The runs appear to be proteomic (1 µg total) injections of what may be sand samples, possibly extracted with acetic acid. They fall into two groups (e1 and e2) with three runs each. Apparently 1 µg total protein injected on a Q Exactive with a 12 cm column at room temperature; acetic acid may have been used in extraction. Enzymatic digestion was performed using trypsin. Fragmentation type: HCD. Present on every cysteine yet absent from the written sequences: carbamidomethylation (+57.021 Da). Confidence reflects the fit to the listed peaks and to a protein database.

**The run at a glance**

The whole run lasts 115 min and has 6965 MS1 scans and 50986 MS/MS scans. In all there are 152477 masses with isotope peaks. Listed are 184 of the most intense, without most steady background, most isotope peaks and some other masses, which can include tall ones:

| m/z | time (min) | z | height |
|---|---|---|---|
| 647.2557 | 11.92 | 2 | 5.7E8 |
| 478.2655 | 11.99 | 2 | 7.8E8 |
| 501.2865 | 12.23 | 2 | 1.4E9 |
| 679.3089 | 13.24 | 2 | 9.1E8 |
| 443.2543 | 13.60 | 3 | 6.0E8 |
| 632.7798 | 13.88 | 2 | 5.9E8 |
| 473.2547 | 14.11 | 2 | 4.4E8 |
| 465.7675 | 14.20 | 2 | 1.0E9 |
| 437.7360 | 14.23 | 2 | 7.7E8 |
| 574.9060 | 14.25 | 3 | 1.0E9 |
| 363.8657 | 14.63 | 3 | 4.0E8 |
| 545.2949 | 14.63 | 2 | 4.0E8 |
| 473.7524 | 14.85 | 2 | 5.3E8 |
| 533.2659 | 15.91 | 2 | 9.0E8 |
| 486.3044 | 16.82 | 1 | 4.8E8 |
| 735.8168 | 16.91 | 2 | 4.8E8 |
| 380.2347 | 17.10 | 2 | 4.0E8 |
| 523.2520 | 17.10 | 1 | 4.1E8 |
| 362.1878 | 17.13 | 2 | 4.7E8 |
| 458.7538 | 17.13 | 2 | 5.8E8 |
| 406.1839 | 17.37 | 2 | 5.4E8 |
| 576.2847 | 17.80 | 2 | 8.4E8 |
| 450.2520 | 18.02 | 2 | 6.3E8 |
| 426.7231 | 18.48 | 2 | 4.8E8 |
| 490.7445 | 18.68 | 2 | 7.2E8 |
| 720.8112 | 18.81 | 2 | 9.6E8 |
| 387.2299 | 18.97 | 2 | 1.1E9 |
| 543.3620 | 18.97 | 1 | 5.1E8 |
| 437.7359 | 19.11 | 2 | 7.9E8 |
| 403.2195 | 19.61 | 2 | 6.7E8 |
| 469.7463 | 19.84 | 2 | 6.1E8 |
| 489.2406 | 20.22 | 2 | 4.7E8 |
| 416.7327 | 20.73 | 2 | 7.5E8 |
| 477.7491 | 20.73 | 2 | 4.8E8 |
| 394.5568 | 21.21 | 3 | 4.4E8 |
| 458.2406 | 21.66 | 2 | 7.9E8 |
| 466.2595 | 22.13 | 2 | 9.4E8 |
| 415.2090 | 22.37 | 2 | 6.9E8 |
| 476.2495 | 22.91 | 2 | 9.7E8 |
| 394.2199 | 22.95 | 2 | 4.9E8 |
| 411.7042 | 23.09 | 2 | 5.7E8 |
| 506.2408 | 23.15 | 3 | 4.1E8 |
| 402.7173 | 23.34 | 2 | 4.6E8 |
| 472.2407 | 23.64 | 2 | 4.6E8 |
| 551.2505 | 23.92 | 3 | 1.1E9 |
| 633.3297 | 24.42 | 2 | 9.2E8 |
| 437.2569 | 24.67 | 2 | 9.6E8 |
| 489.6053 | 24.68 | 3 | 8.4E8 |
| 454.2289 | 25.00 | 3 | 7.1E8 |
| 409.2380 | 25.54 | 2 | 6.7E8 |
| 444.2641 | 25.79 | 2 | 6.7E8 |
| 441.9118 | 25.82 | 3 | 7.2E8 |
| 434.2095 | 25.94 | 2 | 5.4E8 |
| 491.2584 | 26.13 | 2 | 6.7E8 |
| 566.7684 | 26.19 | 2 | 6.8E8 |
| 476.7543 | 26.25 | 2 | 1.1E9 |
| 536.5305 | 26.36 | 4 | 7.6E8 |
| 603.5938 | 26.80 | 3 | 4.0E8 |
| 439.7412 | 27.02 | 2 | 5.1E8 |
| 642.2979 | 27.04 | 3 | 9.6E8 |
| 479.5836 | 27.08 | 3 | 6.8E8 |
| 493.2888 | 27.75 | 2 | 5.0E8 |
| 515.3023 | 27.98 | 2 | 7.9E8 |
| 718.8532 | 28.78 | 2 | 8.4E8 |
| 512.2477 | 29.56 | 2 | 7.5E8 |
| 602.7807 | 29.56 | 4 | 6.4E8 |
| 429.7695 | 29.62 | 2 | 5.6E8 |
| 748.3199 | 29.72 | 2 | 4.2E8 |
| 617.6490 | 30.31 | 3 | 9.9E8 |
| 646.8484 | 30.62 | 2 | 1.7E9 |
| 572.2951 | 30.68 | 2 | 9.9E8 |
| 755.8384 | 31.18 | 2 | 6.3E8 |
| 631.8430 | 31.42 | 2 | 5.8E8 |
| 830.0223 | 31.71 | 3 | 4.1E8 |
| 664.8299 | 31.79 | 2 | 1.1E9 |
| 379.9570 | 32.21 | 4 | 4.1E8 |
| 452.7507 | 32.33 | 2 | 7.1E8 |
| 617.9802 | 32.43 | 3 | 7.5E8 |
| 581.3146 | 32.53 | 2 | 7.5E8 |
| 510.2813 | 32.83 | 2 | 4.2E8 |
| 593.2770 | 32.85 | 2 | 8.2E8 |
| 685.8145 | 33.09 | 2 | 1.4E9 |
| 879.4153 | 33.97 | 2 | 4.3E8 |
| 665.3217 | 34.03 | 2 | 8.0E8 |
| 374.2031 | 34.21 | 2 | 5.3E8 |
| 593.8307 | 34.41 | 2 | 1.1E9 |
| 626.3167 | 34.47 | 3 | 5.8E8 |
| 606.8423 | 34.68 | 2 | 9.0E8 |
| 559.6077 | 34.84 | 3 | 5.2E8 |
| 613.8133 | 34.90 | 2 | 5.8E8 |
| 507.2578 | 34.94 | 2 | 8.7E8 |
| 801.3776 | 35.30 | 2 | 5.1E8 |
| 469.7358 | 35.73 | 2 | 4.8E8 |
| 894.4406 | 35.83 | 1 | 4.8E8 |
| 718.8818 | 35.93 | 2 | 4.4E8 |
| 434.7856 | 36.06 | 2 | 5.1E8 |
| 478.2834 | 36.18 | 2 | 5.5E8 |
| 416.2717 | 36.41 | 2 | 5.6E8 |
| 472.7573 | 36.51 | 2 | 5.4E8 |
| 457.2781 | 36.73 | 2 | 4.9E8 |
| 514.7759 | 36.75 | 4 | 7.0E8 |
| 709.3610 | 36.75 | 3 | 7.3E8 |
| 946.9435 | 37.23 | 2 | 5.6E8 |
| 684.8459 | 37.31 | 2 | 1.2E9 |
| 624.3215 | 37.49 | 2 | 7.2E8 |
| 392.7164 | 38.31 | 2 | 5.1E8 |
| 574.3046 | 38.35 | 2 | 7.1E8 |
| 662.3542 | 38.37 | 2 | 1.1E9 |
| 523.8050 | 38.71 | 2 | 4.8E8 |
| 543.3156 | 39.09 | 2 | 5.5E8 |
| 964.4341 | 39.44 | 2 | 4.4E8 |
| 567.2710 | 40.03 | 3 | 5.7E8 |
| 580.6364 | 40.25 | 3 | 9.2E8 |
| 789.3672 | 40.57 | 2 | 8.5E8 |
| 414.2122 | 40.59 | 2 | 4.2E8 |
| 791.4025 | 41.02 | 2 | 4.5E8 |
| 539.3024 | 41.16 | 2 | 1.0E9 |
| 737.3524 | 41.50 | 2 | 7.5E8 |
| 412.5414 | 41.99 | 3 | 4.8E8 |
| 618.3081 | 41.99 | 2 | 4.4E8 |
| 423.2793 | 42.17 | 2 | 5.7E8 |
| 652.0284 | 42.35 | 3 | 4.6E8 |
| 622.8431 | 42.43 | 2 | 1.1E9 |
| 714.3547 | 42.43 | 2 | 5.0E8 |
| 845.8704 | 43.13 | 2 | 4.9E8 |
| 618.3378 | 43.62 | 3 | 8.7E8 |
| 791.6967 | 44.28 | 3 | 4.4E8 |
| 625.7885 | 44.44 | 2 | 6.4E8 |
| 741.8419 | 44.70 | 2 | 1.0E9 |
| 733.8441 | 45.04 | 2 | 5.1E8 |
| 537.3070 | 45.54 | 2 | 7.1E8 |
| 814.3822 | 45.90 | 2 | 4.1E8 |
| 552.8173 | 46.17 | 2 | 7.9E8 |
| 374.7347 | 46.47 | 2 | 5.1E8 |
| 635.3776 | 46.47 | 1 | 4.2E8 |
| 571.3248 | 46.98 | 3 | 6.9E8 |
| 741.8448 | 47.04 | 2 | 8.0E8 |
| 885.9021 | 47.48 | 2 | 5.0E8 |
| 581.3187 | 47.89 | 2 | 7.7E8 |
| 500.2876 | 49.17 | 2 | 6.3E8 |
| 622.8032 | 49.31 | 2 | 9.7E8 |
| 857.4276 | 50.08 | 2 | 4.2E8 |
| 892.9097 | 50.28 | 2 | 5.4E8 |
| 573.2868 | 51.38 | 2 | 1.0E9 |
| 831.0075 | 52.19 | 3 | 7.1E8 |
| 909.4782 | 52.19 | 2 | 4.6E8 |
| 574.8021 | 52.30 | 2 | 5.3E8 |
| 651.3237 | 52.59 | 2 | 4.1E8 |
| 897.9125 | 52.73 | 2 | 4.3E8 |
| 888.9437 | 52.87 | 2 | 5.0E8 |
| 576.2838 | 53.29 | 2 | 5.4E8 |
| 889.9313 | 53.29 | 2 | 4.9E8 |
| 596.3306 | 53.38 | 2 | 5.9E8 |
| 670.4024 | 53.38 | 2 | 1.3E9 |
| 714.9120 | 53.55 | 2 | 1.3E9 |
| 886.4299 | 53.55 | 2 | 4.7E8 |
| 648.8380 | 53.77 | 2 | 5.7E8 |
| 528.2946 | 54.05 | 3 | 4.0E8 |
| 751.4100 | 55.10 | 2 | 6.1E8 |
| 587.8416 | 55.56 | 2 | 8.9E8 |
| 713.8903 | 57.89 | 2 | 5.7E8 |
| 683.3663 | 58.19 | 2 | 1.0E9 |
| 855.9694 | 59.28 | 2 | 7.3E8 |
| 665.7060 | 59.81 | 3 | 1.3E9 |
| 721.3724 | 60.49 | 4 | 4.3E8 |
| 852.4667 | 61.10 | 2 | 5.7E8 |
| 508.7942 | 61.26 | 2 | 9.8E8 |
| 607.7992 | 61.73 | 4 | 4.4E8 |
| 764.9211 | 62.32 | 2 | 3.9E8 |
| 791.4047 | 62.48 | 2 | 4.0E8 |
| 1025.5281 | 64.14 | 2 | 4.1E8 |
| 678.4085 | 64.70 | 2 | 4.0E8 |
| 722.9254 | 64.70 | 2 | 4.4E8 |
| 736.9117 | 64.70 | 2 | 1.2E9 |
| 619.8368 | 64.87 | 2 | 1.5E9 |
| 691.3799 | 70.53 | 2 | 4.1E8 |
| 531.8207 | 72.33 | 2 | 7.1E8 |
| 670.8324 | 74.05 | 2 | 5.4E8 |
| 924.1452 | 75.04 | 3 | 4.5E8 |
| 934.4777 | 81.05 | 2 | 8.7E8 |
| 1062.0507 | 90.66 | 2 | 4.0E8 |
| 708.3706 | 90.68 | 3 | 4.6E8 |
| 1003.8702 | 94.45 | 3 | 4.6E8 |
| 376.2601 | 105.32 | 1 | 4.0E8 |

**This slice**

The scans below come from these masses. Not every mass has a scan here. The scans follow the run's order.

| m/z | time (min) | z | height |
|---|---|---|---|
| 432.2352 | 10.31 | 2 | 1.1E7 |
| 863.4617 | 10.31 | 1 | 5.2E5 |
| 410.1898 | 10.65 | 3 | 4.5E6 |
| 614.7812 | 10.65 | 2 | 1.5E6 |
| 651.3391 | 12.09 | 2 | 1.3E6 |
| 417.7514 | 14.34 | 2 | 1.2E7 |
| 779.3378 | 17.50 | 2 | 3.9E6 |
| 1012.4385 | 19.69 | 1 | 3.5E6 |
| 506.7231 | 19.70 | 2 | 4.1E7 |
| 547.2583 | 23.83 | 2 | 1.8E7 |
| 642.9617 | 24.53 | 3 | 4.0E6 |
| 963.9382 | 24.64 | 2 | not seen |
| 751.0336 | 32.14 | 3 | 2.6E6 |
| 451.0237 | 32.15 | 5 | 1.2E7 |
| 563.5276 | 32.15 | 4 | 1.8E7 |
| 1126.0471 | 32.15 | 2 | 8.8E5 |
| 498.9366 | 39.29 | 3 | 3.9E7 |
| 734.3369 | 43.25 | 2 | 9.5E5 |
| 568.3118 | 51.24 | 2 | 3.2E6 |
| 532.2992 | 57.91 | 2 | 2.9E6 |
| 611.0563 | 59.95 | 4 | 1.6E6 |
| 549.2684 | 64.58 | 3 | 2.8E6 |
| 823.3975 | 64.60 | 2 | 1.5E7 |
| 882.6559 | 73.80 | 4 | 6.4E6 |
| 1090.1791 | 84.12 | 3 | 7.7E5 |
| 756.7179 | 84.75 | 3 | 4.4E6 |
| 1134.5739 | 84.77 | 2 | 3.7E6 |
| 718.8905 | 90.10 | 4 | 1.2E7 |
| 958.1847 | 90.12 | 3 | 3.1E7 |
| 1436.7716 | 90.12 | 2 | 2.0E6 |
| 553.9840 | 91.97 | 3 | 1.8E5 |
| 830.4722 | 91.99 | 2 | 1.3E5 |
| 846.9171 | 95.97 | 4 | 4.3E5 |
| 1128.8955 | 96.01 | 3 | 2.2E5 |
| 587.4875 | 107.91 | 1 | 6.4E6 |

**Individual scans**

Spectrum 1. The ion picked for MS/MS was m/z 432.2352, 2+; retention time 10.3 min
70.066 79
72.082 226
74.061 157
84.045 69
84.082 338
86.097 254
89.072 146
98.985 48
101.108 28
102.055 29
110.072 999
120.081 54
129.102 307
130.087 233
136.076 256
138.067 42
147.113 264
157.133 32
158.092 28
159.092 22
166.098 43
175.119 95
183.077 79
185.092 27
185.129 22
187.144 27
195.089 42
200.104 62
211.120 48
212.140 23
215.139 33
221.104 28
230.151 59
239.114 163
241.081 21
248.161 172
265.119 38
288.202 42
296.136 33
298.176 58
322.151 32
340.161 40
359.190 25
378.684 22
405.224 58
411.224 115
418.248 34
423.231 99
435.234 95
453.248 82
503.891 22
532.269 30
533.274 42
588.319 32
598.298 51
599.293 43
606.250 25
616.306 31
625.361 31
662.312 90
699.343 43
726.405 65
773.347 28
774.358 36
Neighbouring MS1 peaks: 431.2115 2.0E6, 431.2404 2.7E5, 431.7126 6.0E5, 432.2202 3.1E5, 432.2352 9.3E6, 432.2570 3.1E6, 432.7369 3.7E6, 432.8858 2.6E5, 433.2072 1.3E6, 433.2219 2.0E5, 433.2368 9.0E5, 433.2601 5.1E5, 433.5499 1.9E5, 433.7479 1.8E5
Top candidate: HTTIYTK
Probability correct: 99%
Fragment assignments: {"imm. T": 74.061, "imm. K-NH3": 84.082, "imm. L/I": 86.097, "imm. K": 101.108, "imm. H": 110.072, "y1-H2O+": 129.102, "y1-NH3+": 130.087, "imm. Y": 136.076, "y1+": 147.113, "int TI-CO": 187.144, "a2+": 211.120, "int TI": 215.139, "b2-H2O+": 221.104, "y2-H2O+": 230.151, "b2+": 239.114, "y2+": 248.161, "int YT": 265.119, "b3-H2O+": 322.151, "b3+": 340.161, "y3+": 411.224, "precursor-H2O++": 423.231, "b4-H2O+": 435.234, "b4+": 453.248, "a5+": 588.319, "b5-H2O+": 598.298, "b5+": 616.306, "y5+": 625.361, "b6-H2O+": 699.343, "y6+": 726.405}

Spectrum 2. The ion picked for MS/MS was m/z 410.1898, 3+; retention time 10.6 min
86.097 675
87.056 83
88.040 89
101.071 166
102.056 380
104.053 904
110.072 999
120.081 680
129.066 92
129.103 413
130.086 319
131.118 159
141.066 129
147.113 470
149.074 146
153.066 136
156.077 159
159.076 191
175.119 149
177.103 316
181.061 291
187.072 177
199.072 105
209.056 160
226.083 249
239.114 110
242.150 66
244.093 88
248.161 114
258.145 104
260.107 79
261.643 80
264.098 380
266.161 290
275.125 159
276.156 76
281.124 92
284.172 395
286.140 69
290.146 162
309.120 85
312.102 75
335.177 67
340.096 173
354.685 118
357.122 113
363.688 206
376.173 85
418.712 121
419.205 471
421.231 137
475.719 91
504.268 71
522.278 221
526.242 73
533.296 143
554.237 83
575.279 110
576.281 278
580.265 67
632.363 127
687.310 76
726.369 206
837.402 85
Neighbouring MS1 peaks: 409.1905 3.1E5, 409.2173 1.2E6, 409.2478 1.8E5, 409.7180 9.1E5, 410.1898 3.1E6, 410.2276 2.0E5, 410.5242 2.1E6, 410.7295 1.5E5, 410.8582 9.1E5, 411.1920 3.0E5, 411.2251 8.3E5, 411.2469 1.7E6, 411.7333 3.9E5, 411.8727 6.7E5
Top candidate: ENMQGFTHHK
Probability correct: 99%
Fragment assignments: {"imm. N": 87.056, "imm. Q": 101.071, "a1+": 102.056, "imm. M": 104.053, "imm. H": 110.072, "imm. F": 120.081, "y1-H2O+": 129.103, "y1-NH3+": 130.086, "y1+": 147.113, "b2-H2O+": 226.083, "int TH": 239.114, "b2+": 244.093, "int MQ": 260.107, "y4++": 261.643, "y2-H2O+": 266.161, "int HH": 275.125, "y2+": 284.172, "y5++": 335.177, "y6-H2O++": 354.685, "b3-H2O+": 357.122, "y6++": 363.688, "int THH": 376.173, "y7-H2O++": 418.712, "y7-NH3++": 419.205, "y3+": 421.231, "y4-H2O+": 504.268, "y4+": 522.278, "y6+": 726.369, "y7-NH3+": 837.402}

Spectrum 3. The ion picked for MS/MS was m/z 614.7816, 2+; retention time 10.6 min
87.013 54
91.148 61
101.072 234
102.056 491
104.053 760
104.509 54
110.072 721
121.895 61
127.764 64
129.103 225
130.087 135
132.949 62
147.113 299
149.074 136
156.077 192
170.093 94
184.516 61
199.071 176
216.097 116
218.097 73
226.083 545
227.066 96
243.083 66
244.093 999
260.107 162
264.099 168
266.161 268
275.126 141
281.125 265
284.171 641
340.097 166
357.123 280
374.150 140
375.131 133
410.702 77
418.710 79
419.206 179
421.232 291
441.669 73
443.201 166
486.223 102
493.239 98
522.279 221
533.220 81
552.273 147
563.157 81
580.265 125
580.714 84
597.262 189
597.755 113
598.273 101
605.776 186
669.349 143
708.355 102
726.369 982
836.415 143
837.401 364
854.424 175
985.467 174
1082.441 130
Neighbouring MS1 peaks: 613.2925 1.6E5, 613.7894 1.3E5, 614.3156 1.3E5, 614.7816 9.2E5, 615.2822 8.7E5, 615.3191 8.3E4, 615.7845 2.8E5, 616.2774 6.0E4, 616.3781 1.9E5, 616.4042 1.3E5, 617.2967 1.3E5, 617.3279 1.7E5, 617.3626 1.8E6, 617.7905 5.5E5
Same neutral mass as scan 2, at another charge and at about the same time. Shared peaks include scan 2's b2+, y1+, y2+, y3+, y4+ and y6+.
Top candidate: ENMQGFTHHK
Probability correct: 99%
Fragment assignments: {"imm. Q": 101.072, "a1+": 102.056, "imm. M": 104.053, "imm. H": 110.072, "y1-H2O+": 129.103, "y1-NH3+": 130.087, "y1+": 147.113, "a2+": 216.097, "b2-H2O+": 226.083, "b2-NH3+": 227.066, "b2+": 244.093, "int MQ": 260.107, "y2-H2O+": 266.161, "int HH": 275.126, "y2+": 284.171, "b3-H2O+": 357.123, "int NMQ": 374.150, "b3+": 375.131, "y7-H2O++": 418.710, "y7-NH3++": 419.206, "y3+": 421.232, "int GFTH": 443.201, "y8++": 493.239, "y4+": 522.279, "b9-NH3++": 533.220, "precursor-H2O++": 605.776, "y5+": 669.349, "y6-H2O+": 708.355, "y6+": 726.369, "y7-H2O+": 836.415, "y7-NH3+": 837.401, "y7+": 854.424, "y8+": 985.467, "b9+": 1082.441}

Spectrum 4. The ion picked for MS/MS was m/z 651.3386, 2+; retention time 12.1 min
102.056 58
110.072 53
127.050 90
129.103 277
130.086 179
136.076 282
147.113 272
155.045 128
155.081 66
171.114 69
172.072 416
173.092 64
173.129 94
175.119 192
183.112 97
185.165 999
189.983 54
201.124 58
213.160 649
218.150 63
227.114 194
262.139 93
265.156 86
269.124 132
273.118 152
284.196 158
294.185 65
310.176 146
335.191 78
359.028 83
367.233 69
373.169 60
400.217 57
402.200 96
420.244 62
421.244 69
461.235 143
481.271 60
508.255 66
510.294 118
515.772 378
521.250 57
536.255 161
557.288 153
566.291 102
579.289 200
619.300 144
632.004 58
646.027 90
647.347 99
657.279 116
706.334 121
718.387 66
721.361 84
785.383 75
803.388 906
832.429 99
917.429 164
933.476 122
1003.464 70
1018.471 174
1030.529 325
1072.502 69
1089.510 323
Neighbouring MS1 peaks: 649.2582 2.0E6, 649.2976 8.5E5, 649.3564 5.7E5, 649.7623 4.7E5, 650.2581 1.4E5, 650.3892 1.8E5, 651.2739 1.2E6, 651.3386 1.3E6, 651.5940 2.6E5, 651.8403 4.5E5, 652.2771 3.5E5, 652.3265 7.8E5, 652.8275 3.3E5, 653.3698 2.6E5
Top candidate: VIATNPSGTAQDK
Probability correct: 99%
Fragment assignments: {"y1-H2O+": 129.103, "y1-NH3+": 130.086, "y1+": 147.113, "int AT-H2O": 155.081, "int AT": 173.092, "a2+": 185.165, "b2+": 213.160, "y2+": 262.139, "b3+": 284.196, "b4-H2O+": 367.233, "y3-NH3+": 373.169, "int IATN": 400.217, "y8++": 402.200, "y4+": 461.235, "b5-H2O+": 481.271, "y11-H2O++": 536.255, "y6+": 619.300, "y7+": 706.334, "y8-H2O+": 785.383, "y8+": 803.388, "y9+": 917.429, "y10+": 1018.471, "y11-NH3+": 1072.502, "y11+": 1089.510}

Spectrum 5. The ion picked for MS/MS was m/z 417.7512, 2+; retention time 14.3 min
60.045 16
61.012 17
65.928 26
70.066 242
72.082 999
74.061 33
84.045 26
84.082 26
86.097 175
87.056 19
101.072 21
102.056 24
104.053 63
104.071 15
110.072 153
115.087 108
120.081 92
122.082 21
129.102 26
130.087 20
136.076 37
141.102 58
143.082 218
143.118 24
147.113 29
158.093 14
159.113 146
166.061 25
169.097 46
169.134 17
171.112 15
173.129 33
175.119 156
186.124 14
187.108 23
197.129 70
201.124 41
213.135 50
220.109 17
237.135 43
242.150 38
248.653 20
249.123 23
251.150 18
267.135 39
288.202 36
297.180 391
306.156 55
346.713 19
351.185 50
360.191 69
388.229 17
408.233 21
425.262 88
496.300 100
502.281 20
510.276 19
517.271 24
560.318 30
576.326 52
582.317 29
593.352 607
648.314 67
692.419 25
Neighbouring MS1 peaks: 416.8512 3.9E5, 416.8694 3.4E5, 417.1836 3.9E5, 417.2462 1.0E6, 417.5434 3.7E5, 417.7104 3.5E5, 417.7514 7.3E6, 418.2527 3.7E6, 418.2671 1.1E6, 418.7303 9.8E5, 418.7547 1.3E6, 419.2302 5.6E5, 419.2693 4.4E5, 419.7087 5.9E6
Top candidate: AAVPAHIR
Probability correct: 99%
Fragment assignments: {"imm. P": 70.066, "imm. V": 72.082, "imm. L/I": 86.097, "imm. H": 110.072, "a2+": 115.087, "int PA-CO": 141.102, "b2+": 143.082, "int AV-CO": 143.118, "y1-NH3+": 158.093, "int PA": 169.097, "int VP-CO": 169.134, "int AV": 171.112, "y1+": 175.119, "int VP": 197.129, "b3+": 242.150, "y4++": 248.653, "int HI": 251.150, "y2+": 288.202, "y5++": 297.180, "int PAH": 306.156, "y6++": 346.713, "y3-NH3+": 408.233, "y3+": 425.262, "y4+": 496.300, "y5-NH3+": 576.326, "y5+": 593.352, "y6+": 692.419}

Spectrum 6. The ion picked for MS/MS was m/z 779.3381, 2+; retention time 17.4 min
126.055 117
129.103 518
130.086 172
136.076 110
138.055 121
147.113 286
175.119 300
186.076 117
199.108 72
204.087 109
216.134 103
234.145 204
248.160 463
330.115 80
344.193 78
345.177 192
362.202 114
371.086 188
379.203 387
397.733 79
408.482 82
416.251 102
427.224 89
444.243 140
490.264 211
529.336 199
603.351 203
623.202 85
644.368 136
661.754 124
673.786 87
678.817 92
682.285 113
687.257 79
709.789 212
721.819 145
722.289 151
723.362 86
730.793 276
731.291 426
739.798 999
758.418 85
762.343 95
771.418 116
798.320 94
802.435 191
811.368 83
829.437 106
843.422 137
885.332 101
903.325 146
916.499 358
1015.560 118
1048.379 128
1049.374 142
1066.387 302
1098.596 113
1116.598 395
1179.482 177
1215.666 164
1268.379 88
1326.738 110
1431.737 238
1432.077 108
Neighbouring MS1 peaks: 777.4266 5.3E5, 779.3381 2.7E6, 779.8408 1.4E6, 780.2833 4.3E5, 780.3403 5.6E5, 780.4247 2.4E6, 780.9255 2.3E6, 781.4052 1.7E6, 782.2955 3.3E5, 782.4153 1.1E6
Top candidate: DSTCNHSTYIMTK
Probability correct: 99%
Fragment assignments: {"y1-H2O+": 129.103, "y1-NH3+": 130.086, "imm. Y": 136.076, "y1+": 147.113, "y2+": 248.160, "y3+": 379.203, "y12++": 721.819, "y7+": 843.422, "b8-H2O+": 885.332, "b8+": 903.325, "b9-H2O+": 1048.379, "b9-NH3+": 1049.374, "b9+": 1066.387, "b10+": 1179.482}

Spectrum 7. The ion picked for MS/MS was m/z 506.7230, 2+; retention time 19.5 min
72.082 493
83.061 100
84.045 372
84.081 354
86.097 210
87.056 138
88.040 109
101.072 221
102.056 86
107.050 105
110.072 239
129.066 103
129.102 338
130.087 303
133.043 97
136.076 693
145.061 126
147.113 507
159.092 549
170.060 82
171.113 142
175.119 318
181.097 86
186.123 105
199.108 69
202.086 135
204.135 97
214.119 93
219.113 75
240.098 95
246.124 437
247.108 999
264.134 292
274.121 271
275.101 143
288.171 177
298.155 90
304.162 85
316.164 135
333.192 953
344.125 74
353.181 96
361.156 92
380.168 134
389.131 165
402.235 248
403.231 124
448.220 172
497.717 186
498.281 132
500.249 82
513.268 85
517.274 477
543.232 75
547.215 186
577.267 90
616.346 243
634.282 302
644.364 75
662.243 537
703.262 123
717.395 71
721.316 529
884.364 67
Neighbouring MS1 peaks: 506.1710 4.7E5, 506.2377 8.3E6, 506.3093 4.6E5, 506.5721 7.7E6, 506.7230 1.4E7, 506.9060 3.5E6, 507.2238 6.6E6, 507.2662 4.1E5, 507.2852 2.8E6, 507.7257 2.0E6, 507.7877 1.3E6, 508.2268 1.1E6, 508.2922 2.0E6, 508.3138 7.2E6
Top candidate: QYSGEDWK
Probability correct: 99%
Fragment assignments: {"imm. E-H2O": 84.045, "imm. K-NH3": 84.081, "imm. D": 88.040, "a1+": 101.072, "imm. E": 102.056, "y1-H2O+": 129.102, "y1-NH3+": 130.087, "imm. Y": 136.076, "int SG": 145.061, "y1+": 147.113, "imm. W": 159.092, "a2+": 264.134, "b2-H2O+": 274.121, "b2-NH3+": 275.101, "y2-NH3+": 316.164, "y2+": 333.192, "int SGED": 389.131, "y3+": 448.220, "precursor-H2O++": 497.717, "b5-H2O+": 547.215, "y4+": 577.267, "y5+": 634.282, "b6-H2O+": 662.243, "y6+": 721.316}
Likely interfering peptide: NQHYCPTVNVER [z=3] - y1+ 175.119, y2+ 304.162, b3+ 380.168, y3+ 403.231, y4+ 517.274, b4+ 543.232, y5+ 616.346, b5+ 703.262

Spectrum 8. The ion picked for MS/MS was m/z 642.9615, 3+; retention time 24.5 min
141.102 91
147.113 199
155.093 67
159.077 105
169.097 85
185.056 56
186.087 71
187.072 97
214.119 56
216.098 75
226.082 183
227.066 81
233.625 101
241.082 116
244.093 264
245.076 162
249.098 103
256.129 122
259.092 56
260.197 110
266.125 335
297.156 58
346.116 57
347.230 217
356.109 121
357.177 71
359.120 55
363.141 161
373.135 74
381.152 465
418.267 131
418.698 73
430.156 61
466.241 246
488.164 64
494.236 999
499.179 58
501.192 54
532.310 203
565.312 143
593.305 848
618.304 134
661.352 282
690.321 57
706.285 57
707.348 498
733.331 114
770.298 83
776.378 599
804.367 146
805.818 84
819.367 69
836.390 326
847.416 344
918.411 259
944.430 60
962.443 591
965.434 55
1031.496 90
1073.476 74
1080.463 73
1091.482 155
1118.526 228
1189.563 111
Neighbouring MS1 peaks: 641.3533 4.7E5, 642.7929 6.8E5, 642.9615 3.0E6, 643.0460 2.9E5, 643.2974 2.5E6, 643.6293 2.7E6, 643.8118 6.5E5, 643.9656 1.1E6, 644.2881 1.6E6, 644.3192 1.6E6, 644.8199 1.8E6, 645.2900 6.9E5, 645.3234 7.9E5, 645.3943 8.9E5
Top candidate: HQDIVNEEDADENASIK
Probability correct: 99%
Fragment assignments: {"y1+": 147.113, "int AS": 159.077, "int NA": 186.087, "int DA": 187.072, "int VN": 214.119, "int QD-CO": 216.098, "int ED-H2O": 227.066, "int EE-H2O": 241.082, "int QD": 244.093, "int ED": 245.076, "b2-NH3+": 249.098, "int EE": 259.092, "y2+": 260.197, "b2+": 266.125, "b5++": 297.156, "y3+": 347.230, "int QDI": 357.177, "int DEN": 359.120, "b3-H2O+": 363.141, "int NEE": 373.135, "b3+": 381.152, "y4+": 418.267, "b7++": 418.698, "int ADEN": 430.156, "a4+": 466.241, "int NEED": 488.164, "b4+": 494.236, "y5+": 532.310, "a5+": 565.312, "b5+": 593.305, "y6+": 661.352, "b6-NH3+": 690.321, "b6+": 707.348, "y7+": 776.378, "b7-NH3+": 819.367, "b7+": 836.390, "y8+": 847.416, "y9-H2O+": 944.430, "y9+": 962.443, "b8+": 965.434, "y10-H2O+": 1073.476, "b9+": 1080.463, "y10+": 1091.482}

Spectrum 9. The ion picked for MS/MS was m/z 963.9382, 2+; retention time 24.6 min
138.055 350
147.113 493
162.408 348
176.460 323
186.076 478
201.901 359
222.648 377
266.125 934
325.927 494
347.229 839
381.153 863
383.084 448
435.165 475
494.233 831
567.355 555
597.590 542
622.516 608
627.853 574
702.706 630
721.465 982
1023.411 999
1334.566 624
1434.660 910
The same neutral mass as scan 8, in a different charge state and at about the same time. Recurring here: that scan's b2+, b3+, b4+, y1+ and y3+.
Top candidate: HQDIVNEEDADENASIK
Probability correct: 90%
Fragment assignments: {"y1+": 147.113, "b2+": 266.125, "y3+": 347.229, "b3+": 381.153, "b4+": 494.233, "y12+": 1334.566}

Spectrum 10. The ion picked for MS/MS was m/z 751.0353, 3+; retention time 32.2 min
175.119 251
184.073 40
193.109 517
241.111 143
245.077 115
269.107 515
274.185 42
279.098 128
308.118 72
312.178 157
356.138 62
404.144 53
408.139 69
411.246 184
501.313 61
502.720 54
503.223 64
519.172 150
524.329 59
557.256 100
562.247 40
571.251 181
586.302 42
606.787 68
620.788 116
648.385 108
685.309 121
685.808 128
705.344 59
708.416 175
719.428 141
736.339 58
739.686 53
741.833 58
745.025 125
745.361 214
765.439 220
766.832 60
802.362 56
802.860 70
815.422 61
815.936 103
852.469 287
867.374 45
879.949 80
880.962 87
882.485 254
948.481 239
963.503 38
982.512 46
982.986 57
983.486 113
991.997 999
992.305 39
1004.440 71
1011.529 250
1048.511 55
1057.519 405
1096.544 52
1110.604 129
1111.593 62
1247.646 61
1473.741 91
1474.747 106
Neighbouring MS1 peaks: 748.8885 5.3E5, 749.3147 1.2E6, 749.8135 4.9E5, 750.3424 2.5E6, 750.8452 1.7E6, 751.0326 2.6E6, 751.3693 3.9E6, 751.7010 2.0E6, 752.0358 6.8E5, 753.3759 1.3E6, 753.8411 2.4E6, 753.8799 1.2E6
Top candidate: HMSHERPEHVEYAFLNVR
Probability correct: 99%
Fragment assignments: {"y1+": 175.119, "a2+": 241.111, "b2+": 269.107, "y2+": 274.185, "b3+": 356.138, "y4+": 501.313, "b8++": 502.720, "b8++ isotope": 503.223, "b9-H2O++": 562.247, "b9++": 571.251, "b10++": 620.788, "y5+": 648.385, "b11++": 685.309, "b11++ isotope": 685.808, "y17+++": 705.344, "y6+": 719.428, "precursor-H2O+++": 745.025, "precursor-NH3+++": 745.361, "b12++": 766.832, "b13++": 802.362, "b13++ isotope": 802.860, "y13++": 815.422, "b14-NH3++": 867.374, "y14++": 879.949, "y7+": 882.485, "y15++": 948.481, "y16-H2O++": 982.986, "y16-NH3++": 983.486, "y16++": 991.997, "b8+": 1004.440, "y8+": 1011.529, "y17-H2O++": 1048.511, "y17++": 1057.519, "y9+": 1110.604, "y10+": 1247.646, "y12+": 1473.741, "y12+ isotope": 1474.747}

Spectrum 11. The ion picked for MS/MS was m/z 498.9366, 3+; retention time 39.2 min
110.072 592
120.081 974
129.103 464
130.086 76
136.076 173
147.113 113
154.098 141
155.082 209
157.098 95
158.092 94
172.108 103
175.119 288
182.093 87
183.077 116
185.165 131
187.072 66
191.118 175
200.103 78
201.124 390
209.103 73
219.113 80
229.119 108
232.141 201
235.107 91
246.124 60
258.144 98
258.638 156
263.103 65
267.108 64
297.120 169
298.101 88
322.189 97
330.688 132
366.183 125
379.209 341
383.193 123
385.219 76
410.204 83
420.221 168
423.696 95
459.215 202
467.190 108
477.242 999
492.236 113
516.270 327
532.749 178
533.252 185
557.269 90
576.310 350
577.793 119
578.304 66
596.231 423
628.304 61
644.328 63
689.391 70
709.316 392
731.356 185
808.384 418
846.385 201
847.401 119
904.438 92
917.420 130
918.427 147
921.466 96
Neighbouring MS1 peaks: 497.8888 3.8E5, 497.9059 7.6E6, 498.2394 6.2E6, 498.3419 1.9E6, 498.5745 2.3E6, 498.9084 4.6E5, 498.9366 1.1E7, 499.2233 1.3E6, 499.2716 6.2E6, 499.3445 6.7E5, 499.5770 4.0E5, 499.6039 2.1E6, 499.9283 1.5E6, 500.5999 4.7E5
Top candidate: GVLAHLEDIRDEK
Probability correct: 60%
Fragment assignments: {"imm. H": 110.072, "a2+": 129.103, "y1-NH3+": 130.086, "y1+": 147.113, "b2+": 157.098, "y2-H2O+": 258.144, "y5++": 330.688, "y9++": 577.793, "y7+": 904.438}

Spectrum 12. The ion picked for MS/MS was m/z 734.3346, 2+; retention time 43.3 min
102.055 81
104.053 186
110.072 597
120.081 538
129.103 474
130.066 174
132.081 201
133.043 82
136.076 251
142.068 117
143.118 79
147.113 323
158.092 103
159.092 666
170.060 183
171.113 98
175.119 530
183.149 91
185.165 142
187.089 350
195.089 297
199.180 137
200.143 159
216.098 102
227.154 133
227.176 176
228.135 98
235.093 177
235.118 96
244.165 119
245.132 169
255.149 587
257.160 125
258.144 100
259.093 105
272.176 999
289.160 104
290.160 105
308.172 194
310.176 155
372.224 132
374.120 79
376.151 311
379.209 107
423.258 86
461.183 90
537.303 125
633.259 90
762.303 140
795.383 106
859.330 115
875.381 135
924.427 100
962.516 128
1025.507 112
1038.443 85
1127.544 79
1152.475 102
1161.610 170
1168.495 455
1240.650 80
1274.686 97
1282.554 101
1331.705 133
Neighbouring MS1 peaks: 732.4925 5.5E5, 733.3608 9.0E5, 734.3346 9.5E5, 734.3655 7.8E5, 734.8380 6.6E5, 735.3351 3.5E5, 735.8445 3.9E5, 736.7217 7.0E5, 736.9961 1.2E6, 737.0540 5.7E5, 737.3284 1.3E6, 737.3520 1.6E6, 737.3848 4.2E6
Top candidate: WIDEEEENLYK
Probability correct: 95%
Fragment assignments: {"imm. E": 102.055, "y1-H2O+": 129.103, "imm. Y": 136.076, "y1+": 147.113, "imm. W": 159.092, "a2+": 272.176, "y2+": 310.176, "int DEE": 374.120, "y3+": 423.258, "y4+": 537.303, "y6+": 795.383, "y7+": 924.427, "y9+": 1168.495}

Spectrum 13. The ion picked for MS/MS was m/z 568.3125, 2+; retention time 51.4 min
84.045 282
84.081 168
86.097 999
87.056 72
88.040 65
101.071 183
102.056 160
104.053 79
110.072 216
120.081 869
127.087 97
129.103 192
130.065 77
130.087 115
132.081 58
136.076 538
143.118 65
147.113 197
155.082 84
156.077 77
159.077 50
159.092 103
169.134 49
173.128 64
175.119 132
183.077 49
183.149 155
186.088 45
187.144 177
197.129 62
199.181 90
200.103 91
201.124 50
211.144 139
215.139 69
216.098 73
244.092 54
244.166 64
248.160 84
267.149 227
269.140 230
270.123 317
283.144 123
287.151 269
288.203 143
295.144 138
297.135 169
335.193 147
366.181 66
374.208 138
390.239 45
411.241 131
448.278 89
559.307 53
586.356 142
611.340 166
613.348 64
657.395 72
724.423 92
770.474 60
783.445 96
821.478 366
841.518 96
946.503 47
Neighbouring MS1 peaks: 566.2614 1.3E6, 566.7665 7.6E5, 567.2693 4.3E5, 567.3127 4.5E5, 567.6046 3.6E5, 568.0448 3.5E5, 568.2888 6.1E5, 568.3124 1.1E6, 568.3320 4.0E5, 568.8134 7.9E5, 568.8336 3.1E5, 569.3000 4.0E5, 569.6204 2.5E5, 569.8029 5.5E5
Top candidate: QWPLYLSTK
Probability correct: 99%
Fragment assignments: {"imm. Q-NH3": 84.045, "imm. K-NH3": 84.081, "imm. L/I": 86.097, "a1+": 101.071, "y1-H2O+": 129.103, "y1-NH3+": 130.087, "imm. Y": 136.076, "y1+": 147.113, "imm. W": 159.092, "y2+": 248.160, "a2+": 287.151, "b2-H2O+": 297.135, "y3+": 335.193, "int PLY": 374.208, "int LYL": 390.239, "y7++": 411.241, "y4+": 448.278, "precursor-H2O++": 559.307, "y5+": 611.340, "y6+": 724.423, "y7+": 821.478}

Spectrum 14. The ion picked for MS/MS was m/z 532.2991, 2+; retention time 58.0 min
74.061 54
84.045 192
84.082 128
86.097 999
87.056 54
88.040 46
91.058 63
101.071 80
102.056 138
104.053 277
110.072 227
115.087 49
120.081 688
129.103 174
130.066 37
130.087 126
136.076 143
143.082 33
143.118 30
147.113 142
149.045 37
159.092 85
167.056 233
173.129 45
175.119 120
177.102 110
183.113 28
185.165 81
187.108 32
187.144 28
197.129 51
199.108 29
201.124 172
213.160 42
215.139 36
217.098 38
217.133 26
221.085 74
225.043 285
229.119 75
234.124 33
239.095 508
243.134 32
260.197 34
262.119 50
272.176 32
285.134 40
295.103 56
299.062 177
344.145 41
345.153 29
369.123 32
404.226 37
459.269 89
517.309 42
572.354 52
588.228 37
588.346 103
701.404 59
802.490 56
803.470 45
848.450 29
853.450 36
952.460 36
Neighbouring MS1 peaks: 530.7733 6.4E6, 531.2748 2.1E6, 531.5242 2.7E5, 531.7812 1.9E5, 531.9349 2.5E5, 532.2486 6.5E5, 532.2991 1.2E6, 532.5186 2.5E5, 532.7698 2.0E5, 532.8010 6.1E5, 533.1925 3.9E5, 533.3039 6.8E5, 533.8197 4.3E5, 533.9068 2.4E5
Top candidate: FNTLALAGTR
Probability correct: 75%
Fragment assignments: {"imm. T": 74.061, "imm. L/I": 86.097, "imm. N": 87.056, "imm. F": 120.081, "y1+": 175.119, "a2+": 234.124, "b2+": 262.119, "b3-H2O+": 345.153, "y4+": 404.226, "y5+": 517.309, "y6+": 588.346}

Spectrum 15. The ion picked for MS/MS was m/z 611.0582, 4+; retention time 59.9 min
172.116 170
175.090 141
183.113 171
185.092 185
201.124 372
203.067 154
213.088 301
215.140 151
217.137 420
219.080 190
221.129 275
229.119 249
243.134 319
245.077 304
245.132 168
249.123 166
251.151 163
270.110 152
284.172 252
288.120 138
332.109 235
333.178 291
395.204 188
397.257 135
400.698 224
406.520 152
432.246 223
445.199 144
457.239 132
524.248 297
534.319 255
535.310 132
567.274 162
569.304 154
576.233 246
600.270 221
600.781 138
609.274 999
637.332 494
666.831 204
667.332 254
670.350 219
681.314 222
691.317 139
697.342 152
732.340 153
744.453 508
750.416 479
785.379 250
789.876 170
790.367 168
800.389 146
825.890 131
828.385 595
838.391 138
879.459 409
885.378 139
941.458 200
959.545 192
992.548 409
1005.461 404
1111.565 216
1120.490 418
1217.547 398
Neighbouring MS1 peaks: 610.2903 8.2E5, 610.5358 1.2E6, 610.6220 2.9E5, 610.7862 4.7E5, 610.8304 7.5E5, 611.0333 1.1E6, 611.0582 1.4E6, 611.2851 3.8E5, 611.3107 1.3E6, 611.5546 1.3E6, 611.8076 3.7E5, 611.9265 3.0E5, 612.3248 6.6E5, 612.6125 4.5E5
Top candidate: MANIHNFILGLPDGYDTHVGEK
Probability correct: 90%
Fragment assignments: {"a2+": 175.090, "int PDG": 270.110, "y3+": 333.178, "int THVG": 395.204, "y11+++": 406.520, "y4+": 432.246, "b5+": 567.274, "y5+": 569.304, "y11-H2O++": 600.270, "y11++": 609.274, "y6+": 670.350, "b6+": 681.314, "y7+": 785.379, "a7+": 800.389, "b7+": 828.385, "b8+": 941.458, "y9+": 1005.461, "b10+": 1111.565, "y10+": 1120.490, "y11+": 1217.547}
Likely interfering peptide: MLSDELTADMDEETNPLHLHK [z=4] - b2+ 245.132, y2+ 284.172, y3+ 397.257, y4+ 534.319, b5+ 576.233, y6+ 744.453, b7+ 790.367, y8+ 959.545

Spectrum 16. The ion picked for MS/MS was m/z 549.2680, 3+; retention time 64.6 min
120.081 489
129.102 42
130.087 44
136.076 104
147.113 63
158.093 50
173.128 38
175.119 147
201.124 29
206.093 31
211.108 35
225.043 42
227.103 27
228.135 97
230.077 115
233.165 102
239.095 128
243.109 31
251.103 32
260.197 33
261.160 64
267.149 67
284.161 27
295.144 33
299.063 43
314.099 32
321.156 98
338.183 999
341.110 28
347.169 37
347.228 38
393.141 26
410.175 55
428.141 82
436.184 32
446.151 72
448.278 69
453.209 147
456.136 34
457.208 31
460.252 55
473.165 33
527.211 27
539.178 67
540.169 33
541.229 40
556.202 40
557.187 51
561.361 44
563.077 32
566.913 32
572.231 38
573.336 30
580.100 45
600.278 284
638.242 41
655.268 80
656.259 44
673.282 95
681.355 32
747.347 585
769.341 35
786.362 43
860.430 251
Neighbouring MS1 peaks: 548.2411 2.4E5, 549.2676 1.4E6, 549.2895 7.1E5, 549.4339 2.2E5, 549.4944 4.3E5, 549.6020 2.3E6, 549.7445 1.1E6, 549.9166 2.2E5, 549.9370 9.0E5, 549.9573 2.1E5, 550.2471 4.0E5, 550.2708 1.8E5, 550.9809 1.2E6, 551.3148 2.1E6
Top candidate: VQNDDTIIFFDYR
Probability correct: 99%
Fragment assignments: {"imm. F": 120.081, "imm. Y": 136.076, "y1-NH3+": 158.093, "y1+": 175.119, "b2-NH3+": 211.108, "b2+": 228.135, "int ND": 230.077, "int IF-CO": 233.165, "int QN": 243.109, "int IF": 261.160, "int FF-CO": 267.149, "int FF": 295.144, "y2-NH3+": 321.156, "y2+": 338.183, "int FFD": 410.175, "y3-NH3+": 436.184, "int NDDT": 446.151, "y3+": 453.209, "b4+": 457.208, "int QNDD": 473.165, "b5+": 572.231, "y4+": 600.278, "b6-H2O+": 655.268, "b6-NH3+": 656.259, "b6+": 673.282, "y5+": 747.347, "b7-NH3+": 769.341, "b7+": 786.362, "y6+": 860.430}

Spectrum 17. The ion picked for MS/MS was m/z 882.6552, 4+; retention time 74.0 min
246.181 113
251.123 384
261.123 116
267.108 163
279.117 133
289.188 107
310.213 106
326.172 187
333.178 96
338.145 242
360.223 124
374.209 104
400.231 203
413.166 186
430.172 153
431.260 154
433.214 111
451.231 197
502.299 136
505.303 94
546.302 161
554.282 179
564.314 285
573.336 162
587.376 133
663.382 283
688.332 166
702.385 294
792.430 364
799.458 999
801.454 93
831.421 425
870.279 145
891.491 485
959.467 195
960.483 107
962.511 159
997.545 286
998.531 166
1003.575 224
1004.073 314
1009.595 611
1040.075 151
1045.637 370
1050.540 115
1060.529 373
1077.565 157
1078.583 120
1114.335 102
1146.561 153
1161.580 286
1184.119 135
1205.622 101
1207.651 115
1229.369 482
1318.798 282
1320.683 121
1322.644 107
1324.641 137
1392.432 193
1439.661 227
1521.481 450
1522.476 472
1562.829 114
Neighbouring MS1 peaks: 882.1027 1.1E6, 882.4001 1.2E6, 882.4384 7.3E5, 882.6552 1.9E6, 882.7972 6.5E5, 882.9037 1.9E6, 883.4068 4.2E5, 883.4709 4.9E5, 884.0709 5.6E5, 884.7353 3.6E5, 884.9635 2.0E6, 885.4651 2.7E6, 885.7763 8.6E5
Top candidate: DDEDEEHDEDYEPEGEFKPVIPLPDLVEVK at M+1
Probability correct: 90%
Fragment assignments: {"y2+": 246.181, "int PVI": 310.213, "int LPD": 326.172, "y7++": 400.231, "int EPEG": 413.166, "y9++": 505.303, "int PDLVE": 554.282, "y5+": 587.376, "int PEGEFK": 688.332, "y7+": 799.458, "b7+": 870.279, "y18++": 1003.575, "y18++ isotope": 1004.073, "y9+": 1009.595, "b9+": 1114.335, "b10+": 1229.369, "y12+": 1318.798, "b11+": 1392.432, "b12+": 1521.481, "b12+ isotope": 1522.476}

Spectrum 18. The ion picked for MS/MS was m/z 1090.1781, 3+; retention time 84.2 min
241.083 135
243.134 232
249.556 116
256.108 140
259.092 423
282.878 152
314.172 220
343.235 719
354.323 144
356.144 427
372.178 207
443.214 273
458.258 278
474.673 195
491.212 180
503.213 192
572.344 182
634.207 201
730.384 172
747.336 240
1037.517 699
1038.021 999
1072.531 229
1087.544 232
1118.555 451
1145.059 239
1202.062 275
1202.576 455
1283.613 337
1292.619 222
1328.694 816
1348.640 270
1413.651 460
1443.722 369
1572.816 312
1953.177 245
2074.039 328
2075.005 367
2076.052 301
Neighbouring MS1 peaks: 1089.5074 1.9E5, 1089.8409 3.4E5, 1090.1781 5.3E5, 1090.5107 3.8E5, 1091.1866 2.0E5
Top candidate: AELEEEYDDVPEEFKDPIMDAIMVDPVK at M+2
Probability correct: 90%
Fragment assignments: {"b3+": 314.172, "y3+": 343.235, "int PEE": 356.144, "int ELE": 372.178, "b4+": 443.214, "y4+": 458.258, "int PEEF": 503.213, "y18++": 1037.517, "y18++ isotope": 1038.021, "y10+": 1118.555, "y21++": 1202.062, "y22++": 1283.613, "y12+": 1328.694, "y13+": 1443.722, "y18+": 2074.039}

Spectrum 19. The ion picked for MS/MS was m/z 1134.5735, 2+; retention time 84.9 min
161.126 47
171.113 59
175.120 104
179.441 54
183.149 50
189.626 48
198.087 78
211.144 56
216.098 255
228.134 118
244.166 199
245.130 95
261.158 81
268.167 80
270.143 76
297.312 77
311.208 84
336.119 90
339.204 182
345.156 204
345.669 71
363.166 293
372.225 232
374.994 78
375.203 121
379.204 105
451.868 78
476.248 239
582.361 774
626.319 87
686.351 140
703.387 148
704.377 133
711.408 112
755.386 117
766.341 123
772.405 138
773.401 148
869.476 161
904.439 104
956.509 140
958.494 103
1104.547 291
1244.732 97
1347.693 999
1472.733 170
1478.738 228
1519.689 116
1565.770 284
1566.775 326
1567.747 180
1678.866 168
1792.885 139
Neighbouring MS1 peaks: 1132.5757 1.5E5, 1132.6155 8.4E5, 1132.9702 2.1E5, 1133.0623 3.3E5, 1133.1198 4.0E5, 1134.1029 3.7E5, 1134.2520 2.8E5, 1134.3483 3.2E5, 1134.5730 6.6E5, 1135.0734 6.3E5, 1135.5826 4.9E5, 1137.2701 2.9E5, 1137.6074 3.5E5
Top candidate: NTFLNLSMPFFSSAEPIGAPK
Probability correct: 99%
Fragment assignments: {"int IG": 171.113, "int PI-CO": 183.149, "b2-H2O+": 198.087, "int PI": 211.144, "b2+": 216.098, "int LN": 228.134, "y2+": 244.166, "int PF": 245.130, "int FL": 261.158, "int PIG": 268.167, "int PIGA": 339.204, "b3-H2O+": 345.156, "b3+": 363.166, "y4+": 372.225, "int FLN": 375.203, "b4+": 476.248, "y6+": 582.361, "b6-NH3+": 686.351, "b6+": 703.387, "y7+": 711.408, "b7-H2O+": 772.405, "y9+": 869.476, "b8-NH3+": 904.439, "y10+": 956.509, "y13+": 1347.693, "y14+": 1478.738, "y15+": 1565.770, "y15+ isotope": 1566.775, "y16+": 1678.866, "y17+": 1792.885}

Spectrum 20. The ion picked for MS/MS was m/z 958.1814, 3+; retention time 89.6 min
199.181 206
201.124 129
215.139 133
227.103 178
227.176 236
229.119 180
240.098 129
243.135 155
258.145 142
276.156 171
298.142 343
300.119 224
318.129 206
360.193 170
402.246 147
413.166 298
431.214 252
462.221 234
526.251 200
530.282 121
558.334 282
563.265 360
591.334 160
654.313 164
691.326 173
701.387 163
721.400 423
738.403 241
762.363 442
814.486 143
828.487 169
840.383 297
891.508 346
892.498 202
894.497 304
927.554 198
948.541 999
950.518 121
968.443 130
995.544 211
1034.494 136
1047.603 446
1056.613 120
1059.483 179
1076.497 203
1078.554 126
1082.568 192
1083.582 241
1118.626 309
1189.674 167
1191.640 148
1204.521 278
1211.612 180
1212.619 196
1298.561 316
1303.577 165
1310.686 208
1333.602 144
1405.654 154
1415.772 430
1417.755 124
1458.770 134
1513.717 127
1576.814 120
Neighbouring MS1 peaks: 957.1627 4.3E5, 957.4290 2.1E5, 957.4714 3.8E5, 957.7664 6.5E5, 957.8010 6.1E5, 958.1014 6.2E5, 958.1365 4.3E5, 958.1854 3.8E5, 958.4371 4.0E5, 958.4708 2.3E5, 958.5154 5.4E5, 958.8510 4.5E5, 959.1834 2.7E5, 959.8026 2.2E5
Top candidate: LLEPVYLVEIQCPEAAVGGIYGVLNR
Probability correct: 99%
Fragment assignments: {"a2+": 199.181, "b2+": 227.176, "int PEA": 298.142, "int PVY": 360.193, "y3+": 402.246, "y5+": 558.334, "int PVYLVE": 701.387, "y6+": 721.400, "b7+": 828.487, "y8+": 891.508, "b8+": 927.554, "y9+": 948.541, "y10+": 1047.603, "b9+": 1056.613, "y11+": 1118.626, "y12+": 1189.674, "y14+": 1415.772}

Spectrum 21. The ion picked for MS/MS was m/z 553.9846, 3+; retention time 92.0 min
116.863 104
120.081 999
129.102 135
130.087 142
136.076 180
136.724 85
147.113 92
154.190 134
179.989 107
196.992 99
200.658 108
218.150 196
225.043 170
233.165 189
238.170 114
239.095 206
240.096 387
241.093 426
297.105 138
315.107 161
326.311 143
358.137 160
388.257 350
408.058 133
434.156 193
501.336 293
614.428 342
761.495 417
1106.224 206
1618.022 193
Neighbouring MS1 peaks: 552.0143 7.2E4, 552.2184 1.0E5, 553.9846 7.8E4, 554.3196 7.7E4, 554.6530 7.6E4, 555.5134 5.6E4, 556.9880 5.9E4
Top candidate: QNDIESVLFLLAVAK
Probability correct: 99%
Fragment assignments: {"imm. F": 120.081, "y1-H2O+": 129.102, "y1-NH3+": 130.087, "y1+": 147.113, "y2+": 218.150, "b3+": 358.137, "y4+": 388.257, "y5+": 501.336, "y6+": 614.428, "y7+": 761.495}

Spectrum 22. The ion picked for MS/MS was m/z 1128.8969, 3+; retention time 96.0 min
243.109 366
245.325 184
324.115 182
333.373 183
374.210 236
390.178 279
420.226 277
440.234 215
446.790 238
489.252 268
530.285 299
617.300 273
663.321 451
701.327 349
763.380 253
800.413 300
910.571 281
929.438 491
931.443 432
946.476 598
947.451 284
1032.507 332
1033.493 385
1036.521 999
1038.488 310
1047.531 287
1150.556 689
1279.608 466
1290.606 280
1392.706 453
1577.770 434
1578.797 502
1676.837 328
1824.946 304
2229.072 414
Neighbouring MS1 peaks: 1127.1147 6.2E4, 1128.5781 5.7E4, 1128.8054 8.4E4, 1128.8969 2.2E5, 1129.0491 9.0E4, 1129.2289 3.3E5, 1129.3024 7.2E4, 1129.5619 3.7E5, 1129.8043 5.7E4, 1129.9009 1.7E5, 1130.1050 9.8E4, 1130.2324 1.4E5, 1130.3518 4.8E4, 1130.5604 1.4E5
Top candidate: VSIEQNFQPLYNQFVNAIENPYLDQCIK
Probability correct: 90%
Fragment assignments: {"int QN": 243.109, "int PLY": 374.210, "int QNF": 390.178, "y3+": 420.226, "int PYLDQ": 617.300, "y5+": 663.321, "int PLYNQF": 763.380, "b8-NH3+": 929.438, "b8+": 946.476, "y17++": 1033.493, "y8+": 1036.521, "y9+": 1150.556, "y10+": 1279.608, "y11+": 1392.706, "y13+": 1577.770, "y14+": 1676.837, "y18+": 2229.072}

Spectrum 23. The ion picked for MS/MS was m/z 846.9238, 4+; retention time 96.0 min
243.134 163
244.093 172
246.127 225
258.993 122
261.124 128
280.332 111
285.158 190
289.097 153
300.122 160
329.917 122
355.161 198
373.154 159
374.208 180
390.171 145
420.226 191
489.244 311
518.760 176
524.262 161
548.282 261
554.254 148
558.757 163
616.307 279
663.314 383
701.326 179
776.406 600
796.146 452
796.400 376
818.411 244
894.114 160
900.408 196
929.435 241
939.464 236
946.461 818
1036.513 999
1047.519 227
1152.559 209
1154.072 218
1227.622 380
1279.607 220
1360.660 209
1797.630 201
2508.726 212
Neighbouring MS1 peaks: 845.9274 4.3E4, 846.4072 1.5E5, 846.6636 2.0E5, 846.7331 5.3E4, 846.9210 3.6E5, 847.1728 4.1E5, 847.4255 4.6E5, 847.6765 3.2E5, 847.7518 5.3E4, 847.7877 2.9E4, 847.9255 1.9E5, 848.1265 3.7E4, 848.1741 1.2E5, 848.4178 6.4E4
The same neutral mass as scan 22, in a different charge state and at about the same time. Shared peaks include scan 22's b8+, y3+, y5+, y8+ and y10+.
Top candidate: VSIEQNFQPLYNQFVNAIENPYLDQCIK
Probability correct: 90%
Fragment assignments: {"int IE": 243.134, "int EN": 244.093, "int PY": 261.124, "int VNA": 285.158, "int QC": 289.097, "int PLY": 374.208, "y3+": 420.226, "int NQFV": 489.244, "y8++": 518.760, "y4+": 548.282, "int PLYNQ": 616.307, "y5+": 663.314, "y6+": 776.406, "b7+": 818.411, "b8-NH3+": 929.435, "y7+": 939.464, "b8+": 946.461, "y8+": 1036.513, "y10+": 1279.607}

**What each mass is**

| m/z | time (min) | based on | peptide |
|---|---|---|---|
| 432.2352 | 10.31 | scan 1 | HTTIYTK |
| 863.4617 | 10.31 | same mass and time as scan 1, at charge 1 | HTTIYTK |
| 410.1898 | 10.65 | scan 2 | ENMQGFTHHK |
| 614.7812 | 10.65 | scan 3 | ENMQGFTHHK |
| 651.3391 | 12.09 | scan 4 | VIATNPSGTAQDK |
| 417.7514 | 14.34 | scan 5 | AAVPAHIR |
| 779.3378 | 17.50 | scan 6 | DSTCNHSTYIMTK |
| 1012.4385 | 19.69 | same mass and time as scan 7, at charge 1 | QYSGEDWK |
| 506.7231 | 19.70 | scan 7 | QYSGEDWK |
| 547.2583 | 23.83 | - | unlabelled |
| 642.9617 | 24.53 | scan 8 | HQDIVNEEDADENASIK |
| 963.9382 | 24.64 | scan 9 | HQDIVNEEDADENASIK |
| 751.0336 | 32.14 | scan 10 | HMSHERPEHVEYAFLNVR |
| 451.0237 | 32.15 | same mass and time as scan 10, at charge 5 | HMSHERPEHVEYAFLNVR |
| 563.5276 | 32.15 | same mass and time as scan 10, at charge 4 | HMSHERPEHVEYAFLNVR |
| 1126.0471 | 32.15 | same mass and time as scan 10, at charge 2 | HMSHERPEHVEYAFLNVR |
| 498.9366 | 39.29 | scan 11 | GVLAHLEDIRDEK (uncertain) |
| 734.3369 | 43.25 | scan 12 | WIDEEEENLYK |
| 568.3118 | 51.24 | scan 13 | QWPLYLSTK |
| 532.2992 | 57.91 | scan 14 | FNTLALAGTR (uncertain) |
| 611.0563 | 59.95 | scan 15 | MANIHNFILGLPDGYDTHVGEK |
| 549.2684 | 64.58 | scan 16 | VQNDDTIIFFDYR |
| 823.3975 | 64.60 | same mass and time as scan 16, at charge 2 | VQNDDTIIFFDYR |
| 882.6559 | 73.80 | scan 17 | DDEDEEHDEDYEPEGEFKPVIPLPDLVEVK at M+1 |
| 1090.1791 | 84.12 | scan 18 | AELEEEYDDVPEEFKDPIMDAIMVDPVK at M+2 |
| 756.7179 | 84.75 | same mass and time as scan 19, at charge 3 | NTFLNLSMPFFSSAEPIGAPK |
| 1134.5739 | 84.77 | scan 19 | NTFLNLSMPFFSSAEPIGAPK |
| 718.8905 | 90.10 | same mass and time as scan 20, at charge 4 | LLEPVYLVEIQCPEAAVGGIYGVLNR |
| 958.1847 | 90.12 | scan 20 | LLEPVYLVEIQCPEAAVGGIYGVLNR |
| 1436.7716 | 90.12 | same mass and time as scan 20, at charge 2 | LLEPVYLVEIQCPEAAVGGIYGVLNR |
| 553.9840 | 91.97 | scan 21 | QNDIESVLFLLAVAK |
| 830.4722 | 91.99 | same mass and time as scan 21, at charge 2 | QNDIESVLFLLAVAK |
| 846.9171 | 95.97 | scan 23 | VSIEQNFQPLYNQFVNAIENPYLDQCIK |
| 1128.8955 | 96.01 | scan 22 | VSIEQNFQPLYNQFVNAIENPYLDQCIK |
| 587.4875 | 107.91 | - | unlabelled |